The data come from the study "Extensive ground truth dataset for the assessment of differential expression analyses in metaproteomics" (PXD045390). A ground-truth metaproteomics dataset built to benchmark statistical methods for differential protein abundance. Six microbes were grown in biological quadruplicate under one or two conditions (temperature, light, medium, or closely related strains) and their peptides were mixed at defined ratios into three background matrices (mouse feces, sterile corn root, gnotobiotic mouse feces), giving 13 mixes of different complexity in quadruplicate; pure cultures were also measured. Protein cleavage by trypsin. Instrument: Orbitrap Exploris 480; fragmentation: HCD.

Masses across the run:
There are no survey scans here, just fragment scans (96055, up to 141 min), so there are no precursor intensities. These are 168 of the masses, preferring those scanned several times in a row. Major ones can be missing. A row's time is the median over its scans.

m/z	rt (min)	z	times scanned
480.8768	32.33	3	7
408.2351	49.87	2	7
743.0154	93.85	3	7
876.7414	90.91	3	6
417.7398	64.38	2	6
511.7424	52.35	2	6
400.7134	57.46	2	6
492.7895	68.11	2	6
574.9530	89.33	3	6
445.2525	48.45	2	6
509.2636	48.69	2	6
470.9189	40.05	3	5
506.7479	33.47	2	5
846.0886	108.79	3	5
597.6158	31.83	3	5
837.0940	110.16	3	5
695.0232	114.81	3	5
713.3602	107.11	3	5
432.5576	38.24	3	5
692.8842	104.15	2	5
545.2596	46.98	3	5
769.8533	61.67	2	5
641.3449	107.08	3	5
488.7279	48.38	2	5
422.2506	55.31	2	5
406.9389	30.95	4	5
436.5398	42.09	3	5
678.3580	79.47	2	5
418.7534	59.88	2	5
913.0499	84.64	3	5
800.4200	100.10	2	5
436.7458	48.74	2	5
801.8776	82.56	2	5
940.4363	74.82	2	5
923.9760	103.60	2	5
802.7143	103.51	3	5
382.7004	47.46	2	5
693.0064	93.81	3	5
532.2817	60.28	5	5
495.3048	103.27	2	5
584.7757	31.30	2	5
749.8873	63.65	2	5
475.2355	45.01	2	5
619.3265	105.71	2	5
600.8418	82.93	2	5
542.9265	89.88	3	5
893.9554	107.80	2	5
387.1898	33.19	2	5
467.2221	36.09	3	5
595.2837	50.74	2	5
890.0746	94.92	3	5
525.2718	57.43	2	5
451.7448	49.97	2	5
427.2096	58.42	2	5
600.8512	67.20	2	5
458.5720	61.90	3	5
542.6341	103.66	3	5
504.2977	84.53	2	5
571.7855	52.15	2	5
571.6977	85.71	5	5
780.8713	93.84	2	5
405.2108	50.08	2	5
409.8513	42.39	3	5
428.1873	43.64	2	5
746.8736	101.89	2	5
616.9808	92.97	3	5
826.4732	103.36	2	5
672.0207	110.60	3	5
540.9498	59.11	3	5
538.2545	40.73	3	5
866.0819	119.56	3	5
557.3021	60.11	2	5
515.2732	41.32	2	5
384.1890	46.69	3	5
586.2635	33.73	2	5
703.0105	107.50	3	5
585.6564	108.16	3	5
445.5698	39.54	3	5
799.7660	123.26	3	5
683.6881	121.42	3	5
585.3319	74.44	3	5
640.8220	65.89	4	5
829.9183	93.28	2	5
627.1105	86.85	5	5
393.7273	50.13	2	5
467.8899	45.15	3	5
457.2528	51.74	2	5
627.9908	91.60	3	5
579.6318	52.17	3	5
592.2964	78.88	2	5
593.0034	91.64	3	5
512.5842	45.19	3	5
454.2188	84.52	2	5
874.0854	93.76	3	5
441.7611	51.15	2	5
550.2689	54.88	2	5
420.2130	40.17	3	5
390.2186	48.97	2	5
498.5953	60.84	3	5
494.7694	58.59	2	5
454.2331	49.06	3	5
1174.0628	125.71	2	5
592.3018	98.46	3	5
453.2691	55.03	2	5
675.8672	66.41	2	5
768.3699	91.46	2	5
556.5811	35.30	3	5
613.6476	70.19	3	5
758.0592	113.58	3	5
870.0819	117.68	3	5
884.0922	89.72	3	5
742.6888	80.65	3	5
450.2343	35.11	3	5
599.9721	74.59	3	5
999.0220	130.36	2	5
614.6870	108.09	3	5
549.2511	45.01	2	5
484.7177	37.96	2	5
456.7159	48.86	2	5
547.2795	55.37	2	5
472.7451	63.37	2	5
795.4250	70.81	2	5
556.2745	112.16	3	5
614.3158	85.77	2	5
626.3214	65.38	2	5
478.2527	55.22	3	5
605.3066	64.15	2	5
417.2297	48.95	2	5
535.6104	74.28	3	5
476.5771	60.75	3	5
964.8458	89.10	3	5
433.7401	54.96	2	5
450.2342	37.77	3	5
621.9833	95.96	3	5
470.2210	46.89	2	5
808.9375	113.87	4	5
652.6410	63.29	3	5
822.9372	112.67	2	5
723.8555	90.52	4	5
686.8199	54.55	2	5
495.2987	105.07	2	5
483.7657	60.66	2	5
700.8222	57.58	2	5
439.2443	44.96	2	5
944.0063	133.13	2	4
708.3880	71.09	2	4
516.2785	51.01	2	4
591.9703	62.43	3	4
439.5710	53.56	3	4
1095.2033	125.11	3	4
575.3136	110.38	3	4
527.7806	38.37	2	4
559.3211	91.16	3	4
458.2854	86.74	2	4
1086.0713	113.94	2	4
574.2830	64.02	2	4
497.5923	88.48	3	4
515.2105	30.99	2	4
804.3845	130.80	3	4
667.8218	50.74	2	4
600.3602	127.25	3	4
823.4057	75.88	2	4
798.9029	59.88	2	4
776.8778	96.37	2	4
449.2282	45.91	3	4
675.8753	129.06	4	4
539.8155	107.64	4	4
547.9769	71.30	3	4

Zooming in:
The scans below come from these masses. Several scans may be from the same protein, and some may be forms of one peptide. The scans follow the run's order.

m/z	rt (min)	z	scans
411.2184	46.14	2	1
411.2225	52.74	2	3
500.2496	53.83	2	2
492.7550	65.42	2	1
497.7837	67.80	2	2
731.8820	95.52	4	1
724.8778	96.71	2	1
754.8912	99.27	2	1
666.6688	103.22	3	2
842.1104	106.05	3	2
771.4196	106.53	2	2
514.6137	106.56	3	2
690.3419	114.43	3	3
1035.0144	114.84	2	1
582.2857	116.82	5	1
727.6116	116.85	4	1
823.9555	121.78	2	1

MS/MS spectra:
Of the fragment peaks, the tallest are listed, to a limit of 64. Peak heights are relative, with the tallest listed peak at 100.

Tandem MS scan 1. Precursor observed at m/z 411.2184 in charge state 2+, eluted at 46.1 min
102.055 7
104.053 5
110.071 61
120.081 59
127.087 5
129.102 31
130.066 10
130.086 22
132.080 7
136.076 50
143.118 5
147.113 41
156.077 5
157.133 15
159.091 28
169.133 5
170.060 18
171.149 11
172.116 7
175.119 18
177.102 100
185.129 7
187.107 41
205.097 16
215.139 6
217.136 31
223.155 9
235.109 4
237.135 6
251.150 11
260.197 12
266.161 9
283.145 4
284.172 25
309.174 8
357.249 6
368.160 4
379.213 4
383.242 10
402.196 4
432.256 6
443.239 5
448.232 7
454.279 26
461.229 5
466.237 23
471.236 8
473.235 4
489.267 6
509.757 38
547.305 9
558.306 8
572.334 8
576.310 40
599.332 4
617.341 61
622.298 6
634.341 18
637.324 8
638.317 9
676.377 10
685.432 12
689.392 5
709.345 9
ID: none found

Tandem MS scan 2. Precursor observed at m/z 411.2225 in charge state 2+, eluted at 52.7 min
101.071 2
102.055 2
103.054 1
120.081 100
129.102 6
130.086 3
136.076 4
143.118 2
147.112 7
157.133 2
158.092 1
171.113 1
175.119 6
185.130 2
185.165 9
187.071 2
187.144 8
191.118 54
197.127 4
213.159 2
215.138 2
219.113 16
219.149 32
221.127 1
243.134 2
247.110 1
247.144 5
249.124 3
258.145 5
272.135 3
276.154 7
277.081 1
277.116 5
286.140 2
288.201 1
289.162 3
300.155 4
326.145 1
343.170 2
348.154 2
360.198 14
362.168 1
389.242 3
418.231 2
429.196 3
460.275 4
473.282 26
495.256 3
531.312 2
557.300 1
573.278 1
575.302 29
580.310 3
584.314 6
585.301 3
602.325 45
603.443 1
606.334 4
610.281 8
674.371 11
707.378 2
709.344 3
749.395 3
ID: FVDAIEK (confidence 0.98)
Peak labels:
ion	m/z
y1 +K	147.112
y2 +E	276.154
y3 +I	389.242
y4 +A	460.275
y5 +D	575.302
y6 +V	674.371
b2 +FV	247.144
b3 +D	362.168
y1-H2O	129.102
y1-NH3	130.086
y2-H2O	258.145
a2	219.149
int AI-CO	157.133
int AI	185.130
int DA	187.071
int IE-CO	215.138
int IE	243.134
int VDA	286.140
int DAI	300.155
int DAIE	429.196
imm(E)	102.055
imm(F)	120.081
Probably mixed in: AFELANR (2+, m/z 410.72): y1 175.119, b2 219.113, y2 289.162, b3 348.154, y3 360.198, y4 473.282, y5 602.325, y6 749.395

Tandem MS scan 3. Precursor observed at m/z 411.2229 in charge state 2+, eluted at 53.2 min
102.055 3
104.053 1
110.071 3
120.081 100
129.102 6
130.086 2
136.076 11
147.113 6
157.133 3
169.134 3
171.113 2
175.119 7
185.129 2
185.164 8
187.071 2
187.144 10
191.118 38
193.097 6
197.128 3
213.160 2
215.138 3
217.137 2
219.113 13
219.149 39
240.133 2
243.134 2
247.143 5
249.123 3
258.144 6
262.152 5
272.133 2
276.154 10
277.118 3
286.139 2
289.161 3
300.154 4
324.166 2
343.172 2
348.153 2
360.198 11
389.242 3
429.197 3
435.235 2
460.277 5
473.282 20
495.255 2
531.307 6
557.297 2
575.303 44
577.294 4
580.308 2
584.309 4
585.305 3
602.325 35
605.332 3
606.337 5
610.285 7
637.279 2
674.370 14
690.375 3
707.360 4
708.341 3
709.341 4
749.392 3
The same precursor as scan 2 and at about the same time. Shared peaks include that scan's b2, y1, y2, y3, y4, y5 and y6.
ID: FVDAIEK (confidence 0.98)
Peak labels:
ion	m/z
y1 +K	147.113
y2 +E	276.154
y3 +I	389.242
y4 +A	460.277
y5 +D	575.303
y6 +V	674.370
b2 +FV	247.143
y1-H2O	129.102
y1-NH3	130.086
y2-H2O	258.144
y5-H2O	557.297
a2	219.149
int AI-CO	157.133
int AI	185.129
int DA	187.071
int IE-CO	215.138
int IE	243.134
int VDA	286.139
int DAI	300.154
int DAIE	429.197
imm(E)	102.055
imm(F)	120.081

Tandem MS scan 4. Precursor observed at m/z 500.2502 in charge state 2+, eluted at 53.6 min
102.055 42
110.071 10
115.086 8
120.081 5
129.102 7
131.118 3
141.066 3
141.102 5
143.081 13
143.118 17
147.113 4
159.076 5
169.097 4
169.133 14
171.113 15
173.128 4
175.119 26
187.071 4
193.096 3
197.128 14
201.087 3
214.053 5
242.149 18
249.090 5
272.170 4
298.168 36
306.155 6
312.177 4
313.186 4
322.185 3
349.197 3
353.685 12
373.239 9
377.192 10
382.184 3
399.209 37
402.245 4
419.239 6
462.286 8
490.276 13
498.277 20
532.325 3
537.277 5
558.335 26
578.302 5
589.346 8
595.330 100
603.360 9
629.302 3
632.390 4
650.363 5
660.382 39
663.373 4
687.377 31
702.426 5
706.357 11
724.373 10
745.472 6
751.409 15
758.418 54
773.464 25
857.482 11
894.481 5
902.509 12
ID: TM(+15.99)TLQSFR (confidence 0.90)
Peak labels:
ion	m/z
y1 +R	175.119
y2 +F	322.185
y4 +QS	537.277
y5 +L	650.363
y6 +T	751.409
b2 +TM(+15.99)	249.090
imm(F)	120.081
Probably mixed in: AAVAEGVNLR (2+, m/z 500.28): b2 143.081, b3 242.149, b4 313.186, y3 402.245, y5 558.335, y6 687.377, y7 758.418, y8 857.482

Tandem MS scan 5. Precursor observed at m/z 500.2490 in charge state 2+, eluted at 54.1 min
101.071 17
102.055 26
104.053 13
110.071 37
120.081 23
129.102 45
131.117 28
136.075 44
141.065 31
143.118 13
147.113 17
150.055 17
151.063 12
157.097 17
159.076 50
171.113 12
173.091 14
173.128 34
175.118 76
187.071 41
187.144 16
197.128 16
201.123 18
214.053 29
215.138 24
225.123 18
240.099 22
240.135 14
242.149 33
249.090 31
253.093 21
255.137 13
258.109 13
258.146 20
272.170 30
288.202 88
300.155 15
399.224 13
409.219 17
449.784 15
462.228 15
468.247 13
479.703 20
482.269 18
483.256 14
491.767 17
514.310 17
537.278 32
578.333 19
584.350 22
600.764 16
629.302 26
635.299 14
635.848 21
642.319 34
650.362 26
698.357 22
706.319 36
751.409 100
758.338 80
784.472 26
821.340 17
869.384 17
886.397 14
Same precursor as scan 4. Shared peaks include scan 4's b2, y1, y4, y5 and y6.
ID: TM(+15.99)TLQSFR (confidence 0.99)
Peak labels:
ion	m/z
y1 +R	175.118
y3 +SF	409.219
y4 +Q	537.278
y5 +L	650.362
y6 +T	751.409
b2 +TM(+15.99)	249.090
b4-CH4SO	399.224
imm(Q)	101.071
imm(M)	104.053
imm(F)	120.081
Probably mixed in: GEILEHDPM(+15.99)ASER (3+, m/z 500.56): b2 187.071, b3 300.155, y4 462.228, y6 706.319, y7 821.340

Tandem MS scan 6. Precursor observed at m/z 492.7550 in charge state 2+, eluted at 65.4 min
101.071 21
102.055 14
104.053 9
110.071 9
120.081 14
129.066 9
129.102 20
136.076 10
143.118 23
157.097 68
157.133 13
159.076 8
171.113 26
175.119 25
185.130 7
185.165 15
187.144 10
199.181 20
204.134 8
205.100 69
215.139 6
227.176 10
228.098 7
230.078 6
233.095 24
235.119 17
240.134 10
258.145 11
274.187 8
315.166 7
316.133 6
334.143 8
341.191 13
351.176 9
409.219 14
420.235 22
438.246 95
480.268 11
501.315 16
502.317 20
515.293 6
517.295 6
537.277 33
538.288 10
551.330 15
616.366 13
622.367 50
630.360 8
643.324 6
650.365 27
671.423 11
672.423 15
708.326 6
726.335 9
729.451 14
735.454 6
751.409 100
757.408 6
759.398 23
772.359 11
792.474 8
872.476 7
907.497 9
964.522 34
ID: TMTLQSFR as its M+1 isotope (confidence 0.99)
Peak labels:
ion	m/z
y1 +R	175.119
y3 +SF	409.219
y4 +Q	537.277
y5 +L	650.365
y6 +T	751.409
b2 +TM	233.095
b3 +T	334.143
b3-H2O	316.133
a2	205.100
imm(Q)	101.071
imm(M)	104.053
imm(F)	120.081

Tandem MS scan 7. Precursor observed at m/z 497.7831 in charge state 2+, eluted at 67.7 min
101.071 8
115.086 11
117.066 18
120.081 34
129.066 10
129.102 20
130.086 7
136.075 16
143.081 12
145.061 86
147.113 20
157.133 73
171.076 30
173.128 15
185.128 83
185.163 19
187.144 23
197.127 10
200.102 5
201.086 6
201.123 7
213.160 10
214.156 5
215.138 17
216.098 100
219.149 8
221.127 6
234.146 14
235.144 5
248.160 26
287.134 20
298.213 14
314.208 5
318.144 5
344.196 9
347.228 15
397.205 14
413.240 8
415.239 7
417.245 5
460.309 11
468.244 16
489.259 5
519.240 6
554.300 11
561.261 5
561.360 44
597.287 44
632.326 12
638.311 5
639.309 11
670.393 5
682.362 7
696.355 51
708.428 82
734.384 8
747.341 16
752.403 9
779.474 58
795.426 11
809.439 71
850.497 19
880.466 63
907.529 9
ID: SGAAFTLVTK (confidence 0.99)
Peak labels:
ion	m/z
y1 +K	147.113
y2 +T	248.160
y3 +V	347.228
y4 +L	460.309
y5 +T	561.360
y6 +F	708.428
y7 +A	779.474
y8 +A	850.497
y9 +G	907.529
b2 +SG	145.061
b3 +A	216.098
b4 +A	287.134
y1-H2O	129.102
y1-NH3	130.086
y8-NH3^2+	417.245
a2	117.066
int GA-CO	101.071
int AA-CO	115.086
int GA	129.066
int AA	143.081
int VT-CO	173.128
int LV-CO	185.163
int TL-CO	187.144
int TL-H2O	197.127
int GAA	200.102
int VT	201.123
int LV	213.160
int TL	215.138
int TLV	314.208
imm(F)	120.081
Probably mixed in: IALVEAYSK (2+, m/z 497.28): b2 185.128, y2 234.146, b3 298.213, y3 397.205, y4 468.244, y5 597.287, y6 696.355, y7 809.439

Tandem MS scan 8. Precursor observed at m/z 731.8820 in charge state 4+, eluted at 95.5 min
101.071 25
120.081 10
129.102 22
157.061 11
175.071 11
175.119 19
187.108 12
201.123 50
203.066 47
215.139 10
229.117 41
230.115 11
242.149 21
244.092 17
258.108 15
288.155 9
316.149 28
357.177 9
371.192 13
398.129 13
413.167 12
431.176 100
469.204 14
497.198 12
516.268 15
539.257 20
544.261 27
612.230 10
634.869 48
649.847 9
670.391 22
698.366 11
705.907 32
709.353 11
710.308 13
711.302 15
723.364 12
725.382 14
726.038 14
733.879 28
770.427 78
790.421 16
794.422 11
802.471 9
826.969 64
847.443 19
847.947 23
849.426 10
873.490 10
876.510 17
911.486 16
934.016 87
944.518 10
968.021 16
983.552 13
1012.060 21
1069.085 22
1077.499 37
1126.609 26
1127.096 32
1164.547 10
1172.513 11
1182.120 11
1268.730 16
ID: SDIDIQDNGVDVIEAAPVKADIVKNER as its M+1 isotope (confidence 0.98)
Peak labels:
ion	m/z
y1 +R	175.119
y8	944.518
y11 +PVK	1268.730
y11^2+	634.869
y12^2+ +A	670.391
y13^2+ +A	705.907
y14^2+ +E	770.427
y15^2+ +I	826.969
y16^2+ +V	876.510
y17^2+ +D	934.016
y18^2+ +V	983.552
y19^2+ +G	1012.060
y20^2+ +N	1069.085
b2 +SD	203.066
b3 +I	316.149
b4 +D	431.176
b5 +I	544.261
b11	1172.513
y22-NH3^2+	1182.120
b4-H2O	413.167
a2	175.071
a3	288.155
a5	516.268
int DI-CO	201.123
int DI	229.117
int IQ	242.149
int QD	244.092
int DIQ	357.177
int GVDV	371.192
imm(Q)	101.071

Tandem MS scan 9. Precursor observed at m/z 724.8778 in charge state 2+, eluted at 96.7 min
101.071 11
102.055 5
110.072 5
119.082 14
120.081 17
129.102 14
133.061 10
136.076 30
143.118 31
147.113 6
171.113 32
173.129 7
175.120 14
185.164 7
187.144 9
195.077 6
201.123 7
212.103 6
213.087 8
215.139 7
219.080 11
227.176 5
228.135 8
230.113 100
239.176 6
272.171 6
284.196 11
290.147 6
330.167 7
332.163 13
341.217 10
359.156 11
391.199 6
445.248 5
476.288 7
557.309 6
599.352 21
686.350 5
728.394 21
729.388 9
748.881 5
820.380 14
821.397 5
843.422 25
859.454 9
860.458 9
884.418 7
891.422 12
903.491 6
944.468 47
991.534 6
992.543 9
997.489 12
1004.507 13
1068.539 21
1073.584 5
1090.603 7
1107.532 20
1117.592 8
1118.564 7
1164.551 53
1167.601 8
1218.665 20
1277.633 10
ID: M(+15.99)ALLLAPDDAQFK (confidence 0.90)
Peak labels:
ion	m/z
y1 +K	147.113
y7	820.380
y8 +A	891.422
y9 +L	1004.507
y10 +L	1117.592
b2 +M(+15.99)A	219.080
b3 +L	332.163
b4 +L	445.248
y1-H2O	129.102
imm(Q)	101.071
imm(F)	120.081

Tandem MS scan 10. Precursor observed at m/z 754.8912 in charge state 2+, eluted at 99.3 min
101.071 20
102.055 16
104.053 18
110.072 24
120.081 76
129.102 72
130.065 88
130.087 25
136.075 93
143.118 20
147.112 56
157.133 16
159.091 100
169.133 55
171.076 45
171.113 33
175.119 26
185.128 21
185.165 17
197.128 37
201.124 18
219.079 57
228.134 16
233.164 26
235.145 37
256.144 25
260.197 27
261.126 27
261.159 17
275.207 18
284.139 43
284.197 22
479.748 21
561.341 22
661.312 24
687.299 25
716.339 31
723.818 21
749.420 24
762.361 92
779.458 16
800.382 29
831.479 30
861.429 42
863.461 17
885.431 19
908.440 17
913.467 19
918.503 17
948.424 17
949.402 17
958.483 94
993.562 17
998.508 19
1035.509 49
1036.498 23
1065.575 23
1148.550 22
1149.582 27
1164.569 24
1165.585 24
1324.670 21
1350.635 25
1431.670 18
ID: unassigned

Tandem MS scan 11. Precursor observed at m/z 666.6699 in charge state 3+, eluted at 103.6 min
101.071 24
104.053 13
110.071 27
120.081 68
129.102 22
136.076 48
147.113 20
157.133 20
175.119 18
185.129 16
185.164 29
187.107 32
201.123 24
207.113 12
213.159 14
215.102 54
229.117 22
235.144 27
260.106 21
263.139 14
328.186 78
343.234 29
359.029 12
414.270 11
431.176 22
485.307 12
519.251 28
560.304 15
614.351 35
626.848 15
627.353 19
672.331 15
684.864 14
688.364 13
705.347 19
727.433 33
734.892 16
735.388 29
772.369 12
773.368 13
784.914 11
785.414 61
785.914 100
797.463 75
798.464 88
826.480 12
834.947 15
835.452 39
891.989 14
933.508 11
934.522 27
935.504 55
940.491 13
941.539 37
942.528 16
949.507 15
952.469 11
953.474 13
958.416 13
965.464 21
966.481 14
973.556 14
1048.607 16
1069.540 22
ID: SDIDIQDNGVDVIEAAPVK (confidence 0.90)
Peak labels:
ion	m/z
y1 +K	147.113
y3 +PV	343.234
y4 +A	414.270
y5 +A	485.307
y6 +E	614.351
y7 +I	727.433
y9 +DV	941.539
b4	431.176
b6 +IQ	672.331
b9 +DNG	958.416
y1-H2O	129.102
imm(Q)	101.071

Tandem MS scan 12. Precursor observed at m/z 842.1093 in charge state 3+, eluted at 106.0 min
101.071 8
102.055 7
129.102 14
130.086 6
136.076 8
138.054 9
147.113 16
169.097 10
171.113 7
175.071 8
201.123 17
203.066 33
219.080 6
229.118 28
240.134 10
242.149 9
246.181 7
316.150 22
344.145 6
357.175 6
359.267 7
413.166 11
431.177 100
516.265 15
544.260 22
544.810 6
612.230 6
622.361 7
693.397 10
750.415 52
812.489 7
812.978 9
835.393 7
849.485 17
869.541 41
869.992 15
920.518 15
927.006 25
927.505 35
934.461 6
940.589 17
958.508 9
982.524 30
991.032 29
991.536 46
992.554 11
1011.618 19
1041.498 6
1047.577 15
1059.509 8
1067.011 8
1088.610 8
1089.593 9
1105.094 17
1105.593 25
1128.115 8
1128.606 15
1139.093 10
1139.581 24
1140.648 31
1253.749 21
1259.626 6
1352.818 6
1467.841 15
Against scan 11, the neutral mass is about 526.32 Da heavier. Shared peaks include scan 11's b4 and y1. Moved by the same mass: that scan's y3 to 869.541 (y8 here), y4 to 940.589 (y9 here), y5 to 1011.618 (y10 here), y7 to 1253.749 (y12 here), y9 to 1467.841 (y14 here).
ID: SDIDIQDNGVDVIEAAPVKADIVK (confidence 0.99)
Peak labels:
ion	m/z
y1 +K	147.113
y2 +V	246.181
y3 +I	359.267
y8	869.541
y9 +A	940.589
y10 +A	1011.618
y12 +IE	1253.749
y13 +V	1352.818
y14 +D	1467.841
y18^2+	927.006
y19^2+ +Q	991.032
y20^2+ +I	1047.577
y21^2+ +D	1105.094
b2 +SD	203.066
b3 +I	316.150
b4 +D	431.177
b5 +I	544.260
y1-H2O	129.102
y1-NH3	130.086
y19-NH3^2+	982.524
b4-H2O	413.166
a2	175.071
a5	516.265
int AP	169.097
int DI-CO	201.123
int DI	229.118
int AAP	240.134
int IQ	242.149
int DID	344.145
int DIQ	357.175
imm(Q)	101.071
imm(E)	102.055
y18^2+ iso1	927.505
y19^2+ iso1	991.536
y21^2+ iso1	1105.593
Probably mixed in: AM(+15.99)ENLLQKDPSINVIHTINEPAAVGAYQALK (4+, m/z 841.95): b2 219.080, y6 693.397, y7 750.415, y8 849.485, y9 920.518, b9 1059.509, y11 1088.610

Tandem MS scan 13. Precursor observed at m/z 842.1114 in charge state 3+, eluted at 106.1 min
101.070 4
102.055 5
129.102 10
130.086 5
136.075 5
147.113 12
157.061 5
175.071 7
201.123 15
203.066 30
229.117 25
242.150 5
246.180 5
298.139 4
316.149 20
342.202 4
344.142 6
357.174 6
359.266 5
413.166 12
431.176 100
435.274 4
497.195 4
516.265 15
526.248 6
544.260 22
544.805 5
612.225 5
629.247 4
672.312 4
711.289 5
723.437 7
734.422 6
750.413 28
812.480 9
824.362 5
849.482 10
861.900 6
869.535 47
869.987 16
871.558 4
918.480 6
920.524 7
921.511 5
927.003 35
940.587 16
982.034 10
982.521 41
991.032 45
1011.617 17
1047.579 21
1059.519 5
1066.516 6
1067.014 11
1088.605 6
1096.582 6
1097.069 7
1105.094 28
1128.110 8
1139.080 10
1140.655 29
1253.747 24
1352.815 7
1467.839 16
The same precursor as scan 12 and at about the same time. Recurring here: that scan's y10, y12, y13, y14, y18^2+, y19^2+, y20^2+ and y21^2+.
ID: SDIDIQDNGVDVIEAAPVKADIVK (confidence 0.99)
Peak labels:
ion	m/z
y1 +K	147.113
y2 +V	246.180
y3 +I	359.266
y8	869.535
y8^2+	435.274
y9 +A	940.587
y10 +A	1011.617
y11 +E	1140.655
y12 +I	1253.747
y13 +V	1352.815
y14 +D	1467.839
y14^2+	734.422
y16^2+ +GV	812.480
y18^2+ +DN	927.003
y19^2+ +Q	991.032
y20^2+ +I	1047.579
y21^2+ +D	1105.094
b2 +SD	203.066
b3 +I	316.149
b4 +D	431.176
b5 +I	544.260
b6 +Q	672.312
y1-H2O	129.102
y1-NH3	130.086
y18-NH3^2+	918.480
y19-H2O^2+	982.034
y19-NH3^2+	982.521
y21-NH3^2+	1096.582
b3-H2O	298.139
b4-H2O	413.166
b5-H2O	526.248
a2	175.071
a5	516.265
int DI-CO	201.123
int DI	229.117
int IQ	242.150
int IDI	342.202
int DID	344.142
int DIQ	357.174
imm(Q)	101.070
imm(E)	102.055
Probably mixed in: AM(+15.99)ENLLQKDPSINVIHTINEPAAVGAYQALK (4+, m/z 841.95): y7 750.413, y8 849.482, y9 920.524, b9 1059.519, y11 1088.605

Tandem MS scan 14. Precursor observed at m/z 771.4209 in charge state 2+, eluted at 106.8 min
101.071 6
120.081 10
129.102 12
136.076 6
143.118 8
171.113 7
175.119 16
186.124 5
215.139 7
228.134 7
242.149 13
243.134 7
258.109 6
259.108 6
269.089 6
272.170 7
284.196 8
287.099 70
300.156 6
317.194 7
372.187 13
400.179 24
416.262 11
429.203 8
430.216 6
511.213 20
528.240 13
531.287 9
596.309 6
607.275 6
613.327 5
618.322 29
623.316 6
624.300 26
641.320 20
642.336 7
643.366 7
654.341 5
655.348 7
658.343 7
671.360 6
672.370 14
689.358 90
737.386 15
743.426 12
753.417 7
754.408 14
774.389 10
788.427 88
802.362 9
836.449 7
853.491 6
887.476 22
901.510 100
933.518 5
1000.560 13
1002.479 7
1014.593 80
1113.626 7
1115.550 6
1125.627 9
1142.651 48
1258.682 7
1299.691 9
ID: DGNLQLLVASDVAAR (confidence 0.99)
Peak labels:
ion	m/z
y1 +R	175.119
y3 +AA	317.194
y4 +V	416.262
y5 +D	531.287
y6 +S	618.322
y7 +A	689.358
y8 +V	788.427
y9 +L	901.510
y10 +L	1014.593
y11 +Q	1142.651
b3 +DGN	287.099
b4 +L	400.179
b5 +Q	528.240
b6 +L	641.320
b7 +L	754.408
y11-NH3	1125.627
b3-H2O	269.089
b5-NH3	511.213
b6-H2O	623.316
b6-NH3	624.300
b7-NH3	737.386
b8-NH3	836.449
a4	372.187
a6	613.327
int VA-CO	143.118
int VA	171.113
int NL	228.134
int LQ	242.149
int LVA	284.196
imm(Q)	101.071

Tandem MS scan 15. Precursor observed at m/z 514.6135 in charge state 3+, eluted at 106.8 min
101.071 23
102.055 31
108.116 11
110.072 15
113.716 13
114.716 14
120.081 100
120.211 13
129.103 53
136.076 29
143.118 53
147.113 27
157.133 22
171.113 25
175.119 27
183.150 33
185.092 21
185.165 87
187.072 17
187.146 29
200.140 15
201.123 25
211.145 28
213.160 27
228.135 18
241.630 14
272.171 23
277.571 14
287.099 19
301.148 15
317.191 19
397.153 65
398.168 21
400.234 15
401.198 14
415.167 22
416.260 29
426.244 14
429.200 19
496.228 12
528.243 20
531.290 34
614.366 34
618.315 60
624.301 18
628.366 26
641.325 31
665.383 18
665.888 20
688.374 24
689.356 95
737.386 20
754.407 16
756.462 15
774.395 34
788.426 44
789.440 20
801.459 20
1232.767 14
Same neutral mass as scan 14, in a different charge state and at about the same time. Recurring here: that scan's b7, y1, y3, y4, y5, y6, y7 and y8.
ID: DGNLQLLVASDVAAR (confidence 0.99)
Peak labels:
ion	m/z
y1 +R	175.119
y3 +AA	317.191
y4 +V	416.260
y5 +D	531.290
y6 +S	618.315
y7 +A	689.356
y8 +V	788.426
y12^2+	628.366
b3 +DGN	287.099
b5 +LQ	528.243
b6 +L	641.325
b7 +L	754.407
y6-NH3^2+	301.148
b6-NH3	624.301
b7-NH3	737.386
imm(Q)	101.071

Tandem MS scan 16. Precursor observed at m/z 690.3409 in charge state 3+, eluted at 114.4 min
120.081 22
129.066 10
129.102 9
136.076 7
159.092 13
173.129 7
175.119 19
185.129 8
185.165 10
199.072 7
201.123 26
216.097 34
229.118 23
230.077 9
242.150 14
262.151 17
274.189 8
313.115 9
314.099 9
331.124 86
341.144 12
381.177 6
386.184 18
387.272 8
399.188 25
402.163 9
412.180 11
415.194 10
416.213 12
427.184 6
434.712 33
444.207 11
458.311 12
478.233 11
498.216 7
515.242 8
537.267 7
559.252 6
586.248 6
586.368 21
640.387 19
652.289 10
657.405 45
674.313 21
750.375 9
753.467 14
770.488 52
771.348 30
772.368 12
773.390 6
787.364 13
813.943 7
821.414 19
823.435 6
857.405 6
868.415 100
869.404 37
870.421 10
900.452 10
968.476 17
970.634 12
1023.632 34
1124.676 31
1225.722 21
ID: VEWLSGDLTSLPPPAEDSR (confidence 0.99)
Peak labels:
ion	m/z
y1 +R	175.119
y2 +S	262.151
y6	674.313
y7 +P	771.348
y7^2+	386.184
y8 +P	868.415
y8^2+	434.712
b2 +VE	229.118
b3 +W	415.194
b7	787.364
b8 +L	900.452
y5-H2O	559.252
a2	201.123
imm(W)	159.092

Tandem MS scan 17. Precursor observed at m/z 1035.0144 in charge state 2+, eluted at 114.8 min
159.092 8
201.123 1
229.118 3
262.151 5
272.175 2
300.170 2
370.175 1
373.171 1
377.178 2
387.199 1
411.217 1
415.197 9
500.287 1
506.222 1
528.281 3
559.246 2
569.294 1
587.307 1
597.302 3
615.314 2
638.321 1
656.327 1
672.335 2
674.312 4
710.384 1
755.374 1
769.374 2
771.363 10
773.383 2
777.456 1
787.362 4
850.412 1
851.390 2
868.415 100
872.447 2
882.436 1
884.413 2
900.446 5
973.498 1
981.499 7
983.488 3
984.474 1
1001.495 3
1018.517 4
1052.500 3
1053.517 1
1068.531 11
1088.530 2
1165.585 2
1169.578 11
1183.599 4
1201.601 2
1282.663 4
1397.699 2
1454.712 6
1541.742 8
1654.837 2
The same neutral mass as scan 16, in a different charge state and at about the same time. Shared peaks include scan 16's b2, b3, b7, b8, y2, y6, y7 and y8.
ID: VEWLSGDLTSLPPPAEDSR (confidence 0.99)
Peak labels:
ion	m/z
y2 +SR	262.151
y3 +D	377.178
y4 +E	506.222
y6 +PA	674.312
y7 +P	771.363
y8 +P	868.415
y9 +L	981.499
y10 +S	1068.531
y11 +T	1169.578
y12 +L	1282.663
y13 +D	1397.699
y14 +G	1454.712
y15 +S	1541.742
y16 +L	1654.837
b2 +VE	229.118
b3 +W	415.197
b4 +L	528.281
b5 +S	615.314
b6 +G	672.335
b7 +D	787.362
b8 +L	900.446
b9 +T	1001.495
b10 +S	1088.530
b11 +L	1201.601
y5-H2O	559.246
y8-H2O	850.412
y8-NH3	851.390
b5-H2O	597.302
b8-H2O	882.436
b9-H2O	983.488
b11-H2O	1183.599
a2	201.123
a3	387.199
a4	500.287
a8	872.447
a9	973.498
int WL-CO	272.175
int WL	300.170
int LSGD	373.171
imm(W)	159.092

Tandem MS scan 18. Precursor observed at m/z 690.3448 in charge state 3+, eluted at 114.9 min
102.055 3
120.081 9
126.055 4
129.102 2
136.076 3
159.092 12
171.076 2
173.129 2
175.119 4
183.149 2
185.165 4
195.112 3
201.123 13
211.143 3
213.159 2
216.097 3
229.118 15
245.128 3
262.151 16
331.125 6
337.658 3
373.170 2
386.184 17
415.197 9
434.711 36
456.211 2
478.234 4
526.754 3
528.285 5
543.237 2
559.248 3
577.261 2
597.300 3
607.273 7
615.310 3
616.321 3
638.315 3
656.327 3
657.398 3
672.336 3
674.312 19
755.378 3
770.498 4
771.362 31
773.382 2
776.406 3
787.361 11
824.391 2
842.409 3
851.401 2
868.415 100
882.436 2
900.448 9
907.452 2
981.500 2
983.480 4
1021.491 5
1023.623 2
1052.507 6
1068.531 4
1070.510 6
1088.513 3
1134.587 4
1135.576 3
The same neutral mass as scan 17, at another charge and at about the same time. Shared peaks include scan 17's b7, b8, y2, y6, y7, y8, y9 and y10.
ID: VEWLSGDLTSLPPPAEDSR (confidence 0.99)
Peak labels:
ion	m/z
y1 +R	175.119
y2 +S	262.151
y5 +AED	577.261
y6 +P	674.312
y6^2+	337.658
y7 +P	771.362
y7^2+	386.184
y8 +P	868.415
y8^2+	434.711
y9 +L	981.500
y10 +S	1068.531
b2 +VE	229.118
b3 +W	415.197
b4 +L	528.285
b5 +S	615.310
b6 +G	672.336
b7 +D	787.361
b8 +L	900.448
y5-H2O	559.248
b5-H2O	597.300
b8-H2O	882.436
b9-H2O	983.480
b10-H2O	1070.510
a2	201.123
int LP-CO	183.149
int PP	195.112
int LP	211.143
int LSGD	373.170
int PPPAED	607.273
imm(E)	102.055
imm(W)	159.092

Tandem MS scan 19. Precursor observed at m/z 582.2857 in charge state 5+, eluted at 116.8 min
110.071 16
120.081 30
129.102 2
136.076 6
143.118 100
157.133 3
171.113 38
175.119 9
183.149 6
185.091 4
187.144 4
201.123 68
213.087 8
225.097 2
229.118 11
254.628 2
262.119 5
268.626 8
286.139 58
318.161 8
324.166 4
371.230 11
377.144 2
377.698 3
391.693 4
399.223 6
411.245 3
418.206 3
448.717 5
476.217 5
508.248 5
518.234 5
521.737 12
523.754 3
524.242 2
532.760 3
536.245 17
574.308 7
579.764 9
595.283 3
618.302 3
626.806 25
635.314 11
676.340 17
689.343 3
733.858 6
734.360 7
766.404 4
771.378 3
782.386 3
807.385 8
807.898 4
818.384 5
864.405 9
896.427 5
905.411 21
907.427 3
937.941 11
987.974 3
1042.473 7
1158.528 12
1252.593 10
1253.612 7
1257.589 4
ID: GLDIPDVSHVFNFDVPIHSEDYVHR (confidence 0.99)
Peak labels:
ion	m/z
y1 +R	175.119
y3 +VH	411.245
y4 +Y	574.308
y5 +D	689.343
y6 +E	818.384
y7 +S	905.411
y8 +H	1042.473
y8^2+	521.737
y10 +PI	1252.593
y10^2+	626.806
y10^3+	418.206
y11^2+ +V	676.340
y12^2+ +D	733.858
y13^2+ +F	807.385
y14^2+ +N	864.405
y15^2+ +F	937.941
b2 +GL	171.113
b3 +D	286.139
b4 +I	399.223
y10-NH3^2+	618.302
a2	143.118
a4	371.230
int PD-CO	185.091
int LD-CO	201.123
int PD	213.087
int SH	225.097
int LD	229.118
int FN	262.119
int VSH	324.166
int NFD	377.144
int PDVSH	536.245
int PDVSHV	635.314
imm(H)	110.071
imm(F)	120.081
imm(Y)	136.076
y12^2+ iso1	734.360

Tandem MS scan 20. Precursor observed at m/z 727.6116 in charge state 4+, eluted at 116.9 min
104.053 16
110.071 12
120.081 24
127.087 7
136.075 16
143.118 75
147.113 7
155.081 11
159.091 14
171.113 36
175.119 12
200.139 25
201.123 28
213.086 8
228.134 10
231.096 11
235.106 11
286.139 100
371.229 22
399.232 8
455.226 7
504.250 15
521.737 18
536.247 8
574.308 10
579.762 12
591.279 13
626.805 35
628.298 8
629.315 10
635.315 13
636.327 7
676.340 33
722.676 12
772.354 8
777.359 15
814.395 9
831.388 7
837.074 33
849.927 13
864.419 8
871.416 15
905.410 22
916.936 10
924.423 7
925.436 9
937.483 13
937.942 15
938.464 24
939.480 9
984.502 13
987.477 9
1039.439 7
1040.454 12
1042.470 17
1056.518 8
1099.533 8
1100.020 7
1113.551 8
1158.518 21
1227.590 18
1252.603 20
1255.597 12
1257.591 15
Same neutral mass as scan 19, at another charge and at about the same time. Recurring here: that scan's y4, y7, y8, y8^2+, y10, y10^2+, y11^2+ and y15^2+.
ID: GLDIPDVSHVFNFDVPIHSEDYVHR (confidence 0.90)
Peak labels:
ion	m/z
y1 +R	175.119
y4 +YVH	574.308
y7 +SED	905.410
y8 +H	1042.470
y8^2+	521.737
y10 +PI	1252.603
y10^2+	626.805
y11^2+ +V	676.340
y15^2+	937.942
y16^2+ +V	987.477
y21^3+	837.074
b2 +GL	171.113
b3 +D	286.139
a2	143.118
int PD	213.086
int PDVSH	536.247
int PDVSHV	635.315
imm(H)	110.071
imm(F)	120.081
imm(Y)	136.075

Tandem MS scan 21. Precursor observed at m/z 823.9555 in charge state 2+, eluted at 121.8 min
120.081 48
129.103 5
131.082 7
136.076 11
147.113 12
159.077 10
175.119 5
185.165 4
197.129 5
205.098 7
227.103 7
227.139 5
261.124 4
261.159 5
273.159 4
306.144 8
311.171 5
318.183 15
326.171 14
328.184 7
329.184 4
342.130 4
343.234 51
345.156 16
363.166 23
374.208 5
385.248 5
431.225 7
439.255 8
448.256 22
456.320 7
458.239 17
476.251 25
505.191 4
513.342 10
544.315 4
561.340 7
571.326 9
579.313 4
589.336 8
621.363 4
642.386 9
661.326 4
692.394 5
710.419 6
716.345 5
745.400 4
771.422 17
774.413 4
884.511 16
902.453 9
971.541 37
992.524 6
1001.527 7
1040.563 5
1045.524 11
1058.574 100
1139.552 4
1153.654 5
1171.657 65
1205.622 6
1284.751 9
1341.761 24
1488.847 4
ID: SAFGLLSSIEEGLPVK (confidence 0.99)
Peak labels:
ion	m/z
y1 +K	147.113
y3 +PV	343.234
y4 +L	456.320
y5 +G	513.342
y6 +E	642.386
y7 +E	771.422
y8 +I	884.511
y9 +S	971.541
y10 +S	1058.574
y11 +L	1171.657
y12 +L	1284.751
y13 +G	1341.761
y14 +F	1488.847
b2 +SA	159.077
b3 +F	306.144
b4 +G	363.166
b5 +L	476.251
b6 +L	589.336
y1-H2O	129.103
y10-H2O	1040.563
y11-H2O	1153.654
b4-H2O	345.156
b5-H2O	458.239
b6-H2O	571.326
b8-H2O	745.400
a2	131.082
a5	448.256
a6	561.340
int PV	197.129
int FG	205.098
int FGL	318.183
imm(F)	120.081
Probably mixed in: VLDLGFVGEVVEVDR (2+, m/z 823.45): y1 175.119, b3 328.184, y8 902.453, y9 1001.527, y11 1205.622

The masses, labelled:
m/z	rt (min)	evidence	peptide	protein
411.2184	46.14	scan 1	unknown	-
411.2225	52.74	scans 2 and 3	FVDAIEK	DEAD-box ATP-dependent RNA helicase RhpA (A0A8G2J775)
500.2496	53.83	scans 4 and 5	TM(+15.99)TLQSFR	DEAD-box ATP-dependent RNA helicase RhpA (A0A8G2J775)
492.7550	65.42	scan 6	TMTLQSFR as its M+1 isotope	DEAD-box ATP-dependent RNA helicase RhpA (A0A8G2J775)
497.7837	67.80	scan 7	SGAAFTLVTK	DEAD-box ATP-dependent RNA helicase RhpA (A0A8G2J775)
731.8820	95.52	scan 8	SDIDIQDNGVDVIEAAPVKADIVKNER as its M+1 isotope	DEAD-box ATP-dependent RNA helicase RhpA (A0A8G2J775)
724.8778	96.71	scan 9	M(+15.99)ALLLAPDDAQFK	Uncharacterized protein (Q1M8R4)
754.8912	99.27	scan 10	unknown	-
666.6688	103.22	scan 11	SDIDIQDNGVDVIEAAPVK	DEAD-box ATP-dependent RNA helicase RhpA (A0A8G2J775)
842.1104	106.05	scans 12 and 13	SDIDIQDNGVDVIEAAPVKADIVK	DEAD-box ATP-dependent RNA helicase RhpA (A0A8G2J775)
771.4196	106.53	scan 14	DGNLQLLVASDVAAR	DEAD-box ATP-dependent RNA helicase RhpA (A0A8G2J775)
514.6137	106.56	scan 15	DGNLQLLVASDVAAR	DEAD-box ATP-dependent RNA helicase RhpA (A0A8G2J775)
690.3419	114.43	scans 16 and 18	VEWLSGDLTSLPPPAEDSR	DEAD-box ATP-dependent RNA helicase RhpA (A0A8G2J775)
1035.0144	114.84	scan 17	VEWLSGDLTSLPPPAEDSR	DEAD-box ATP-dependent RNA helicase RhpA (A0A8G2J775)
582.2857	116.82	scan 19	GLDIPDVSHVFNFDVPIHSEDYVHR	DEAD-box ATP-dependent RNA helicase RhpA (A0A8G2J775)
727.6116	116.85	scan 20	GLDIPDVSHVFNFDVPIHSEDYVHR	DEAD-box ATP-dependent RNA helicase RhpA (A0A8G2J775)
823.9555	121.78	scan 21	SAFGLLSSIEEGLPVK	Uncharacterized protein (Q1M8R4)

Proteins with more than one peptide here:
- Scans 2, 3, 4, 5, 6, 7, 8, 11, 12, 13, 14, 15, 16, 17, 18, 19 and 20: 9 peptides of DEAD-box ATP-dependent RNA helicase RhpA (E0H31_03465, A0A8G2J775, Rhizobium leguminosarum). These scans cover residues 292-339, 349-358, 363-369, 375-393 and 439-465 of its 521 residues.
- Scans 9 and 21: 2 peptides of Uncharacterized protein (pRL90093, Q1M8R4, Rhizobium johnstonii). These scans cover residues 22-37 and 42-54 of its 143 residues.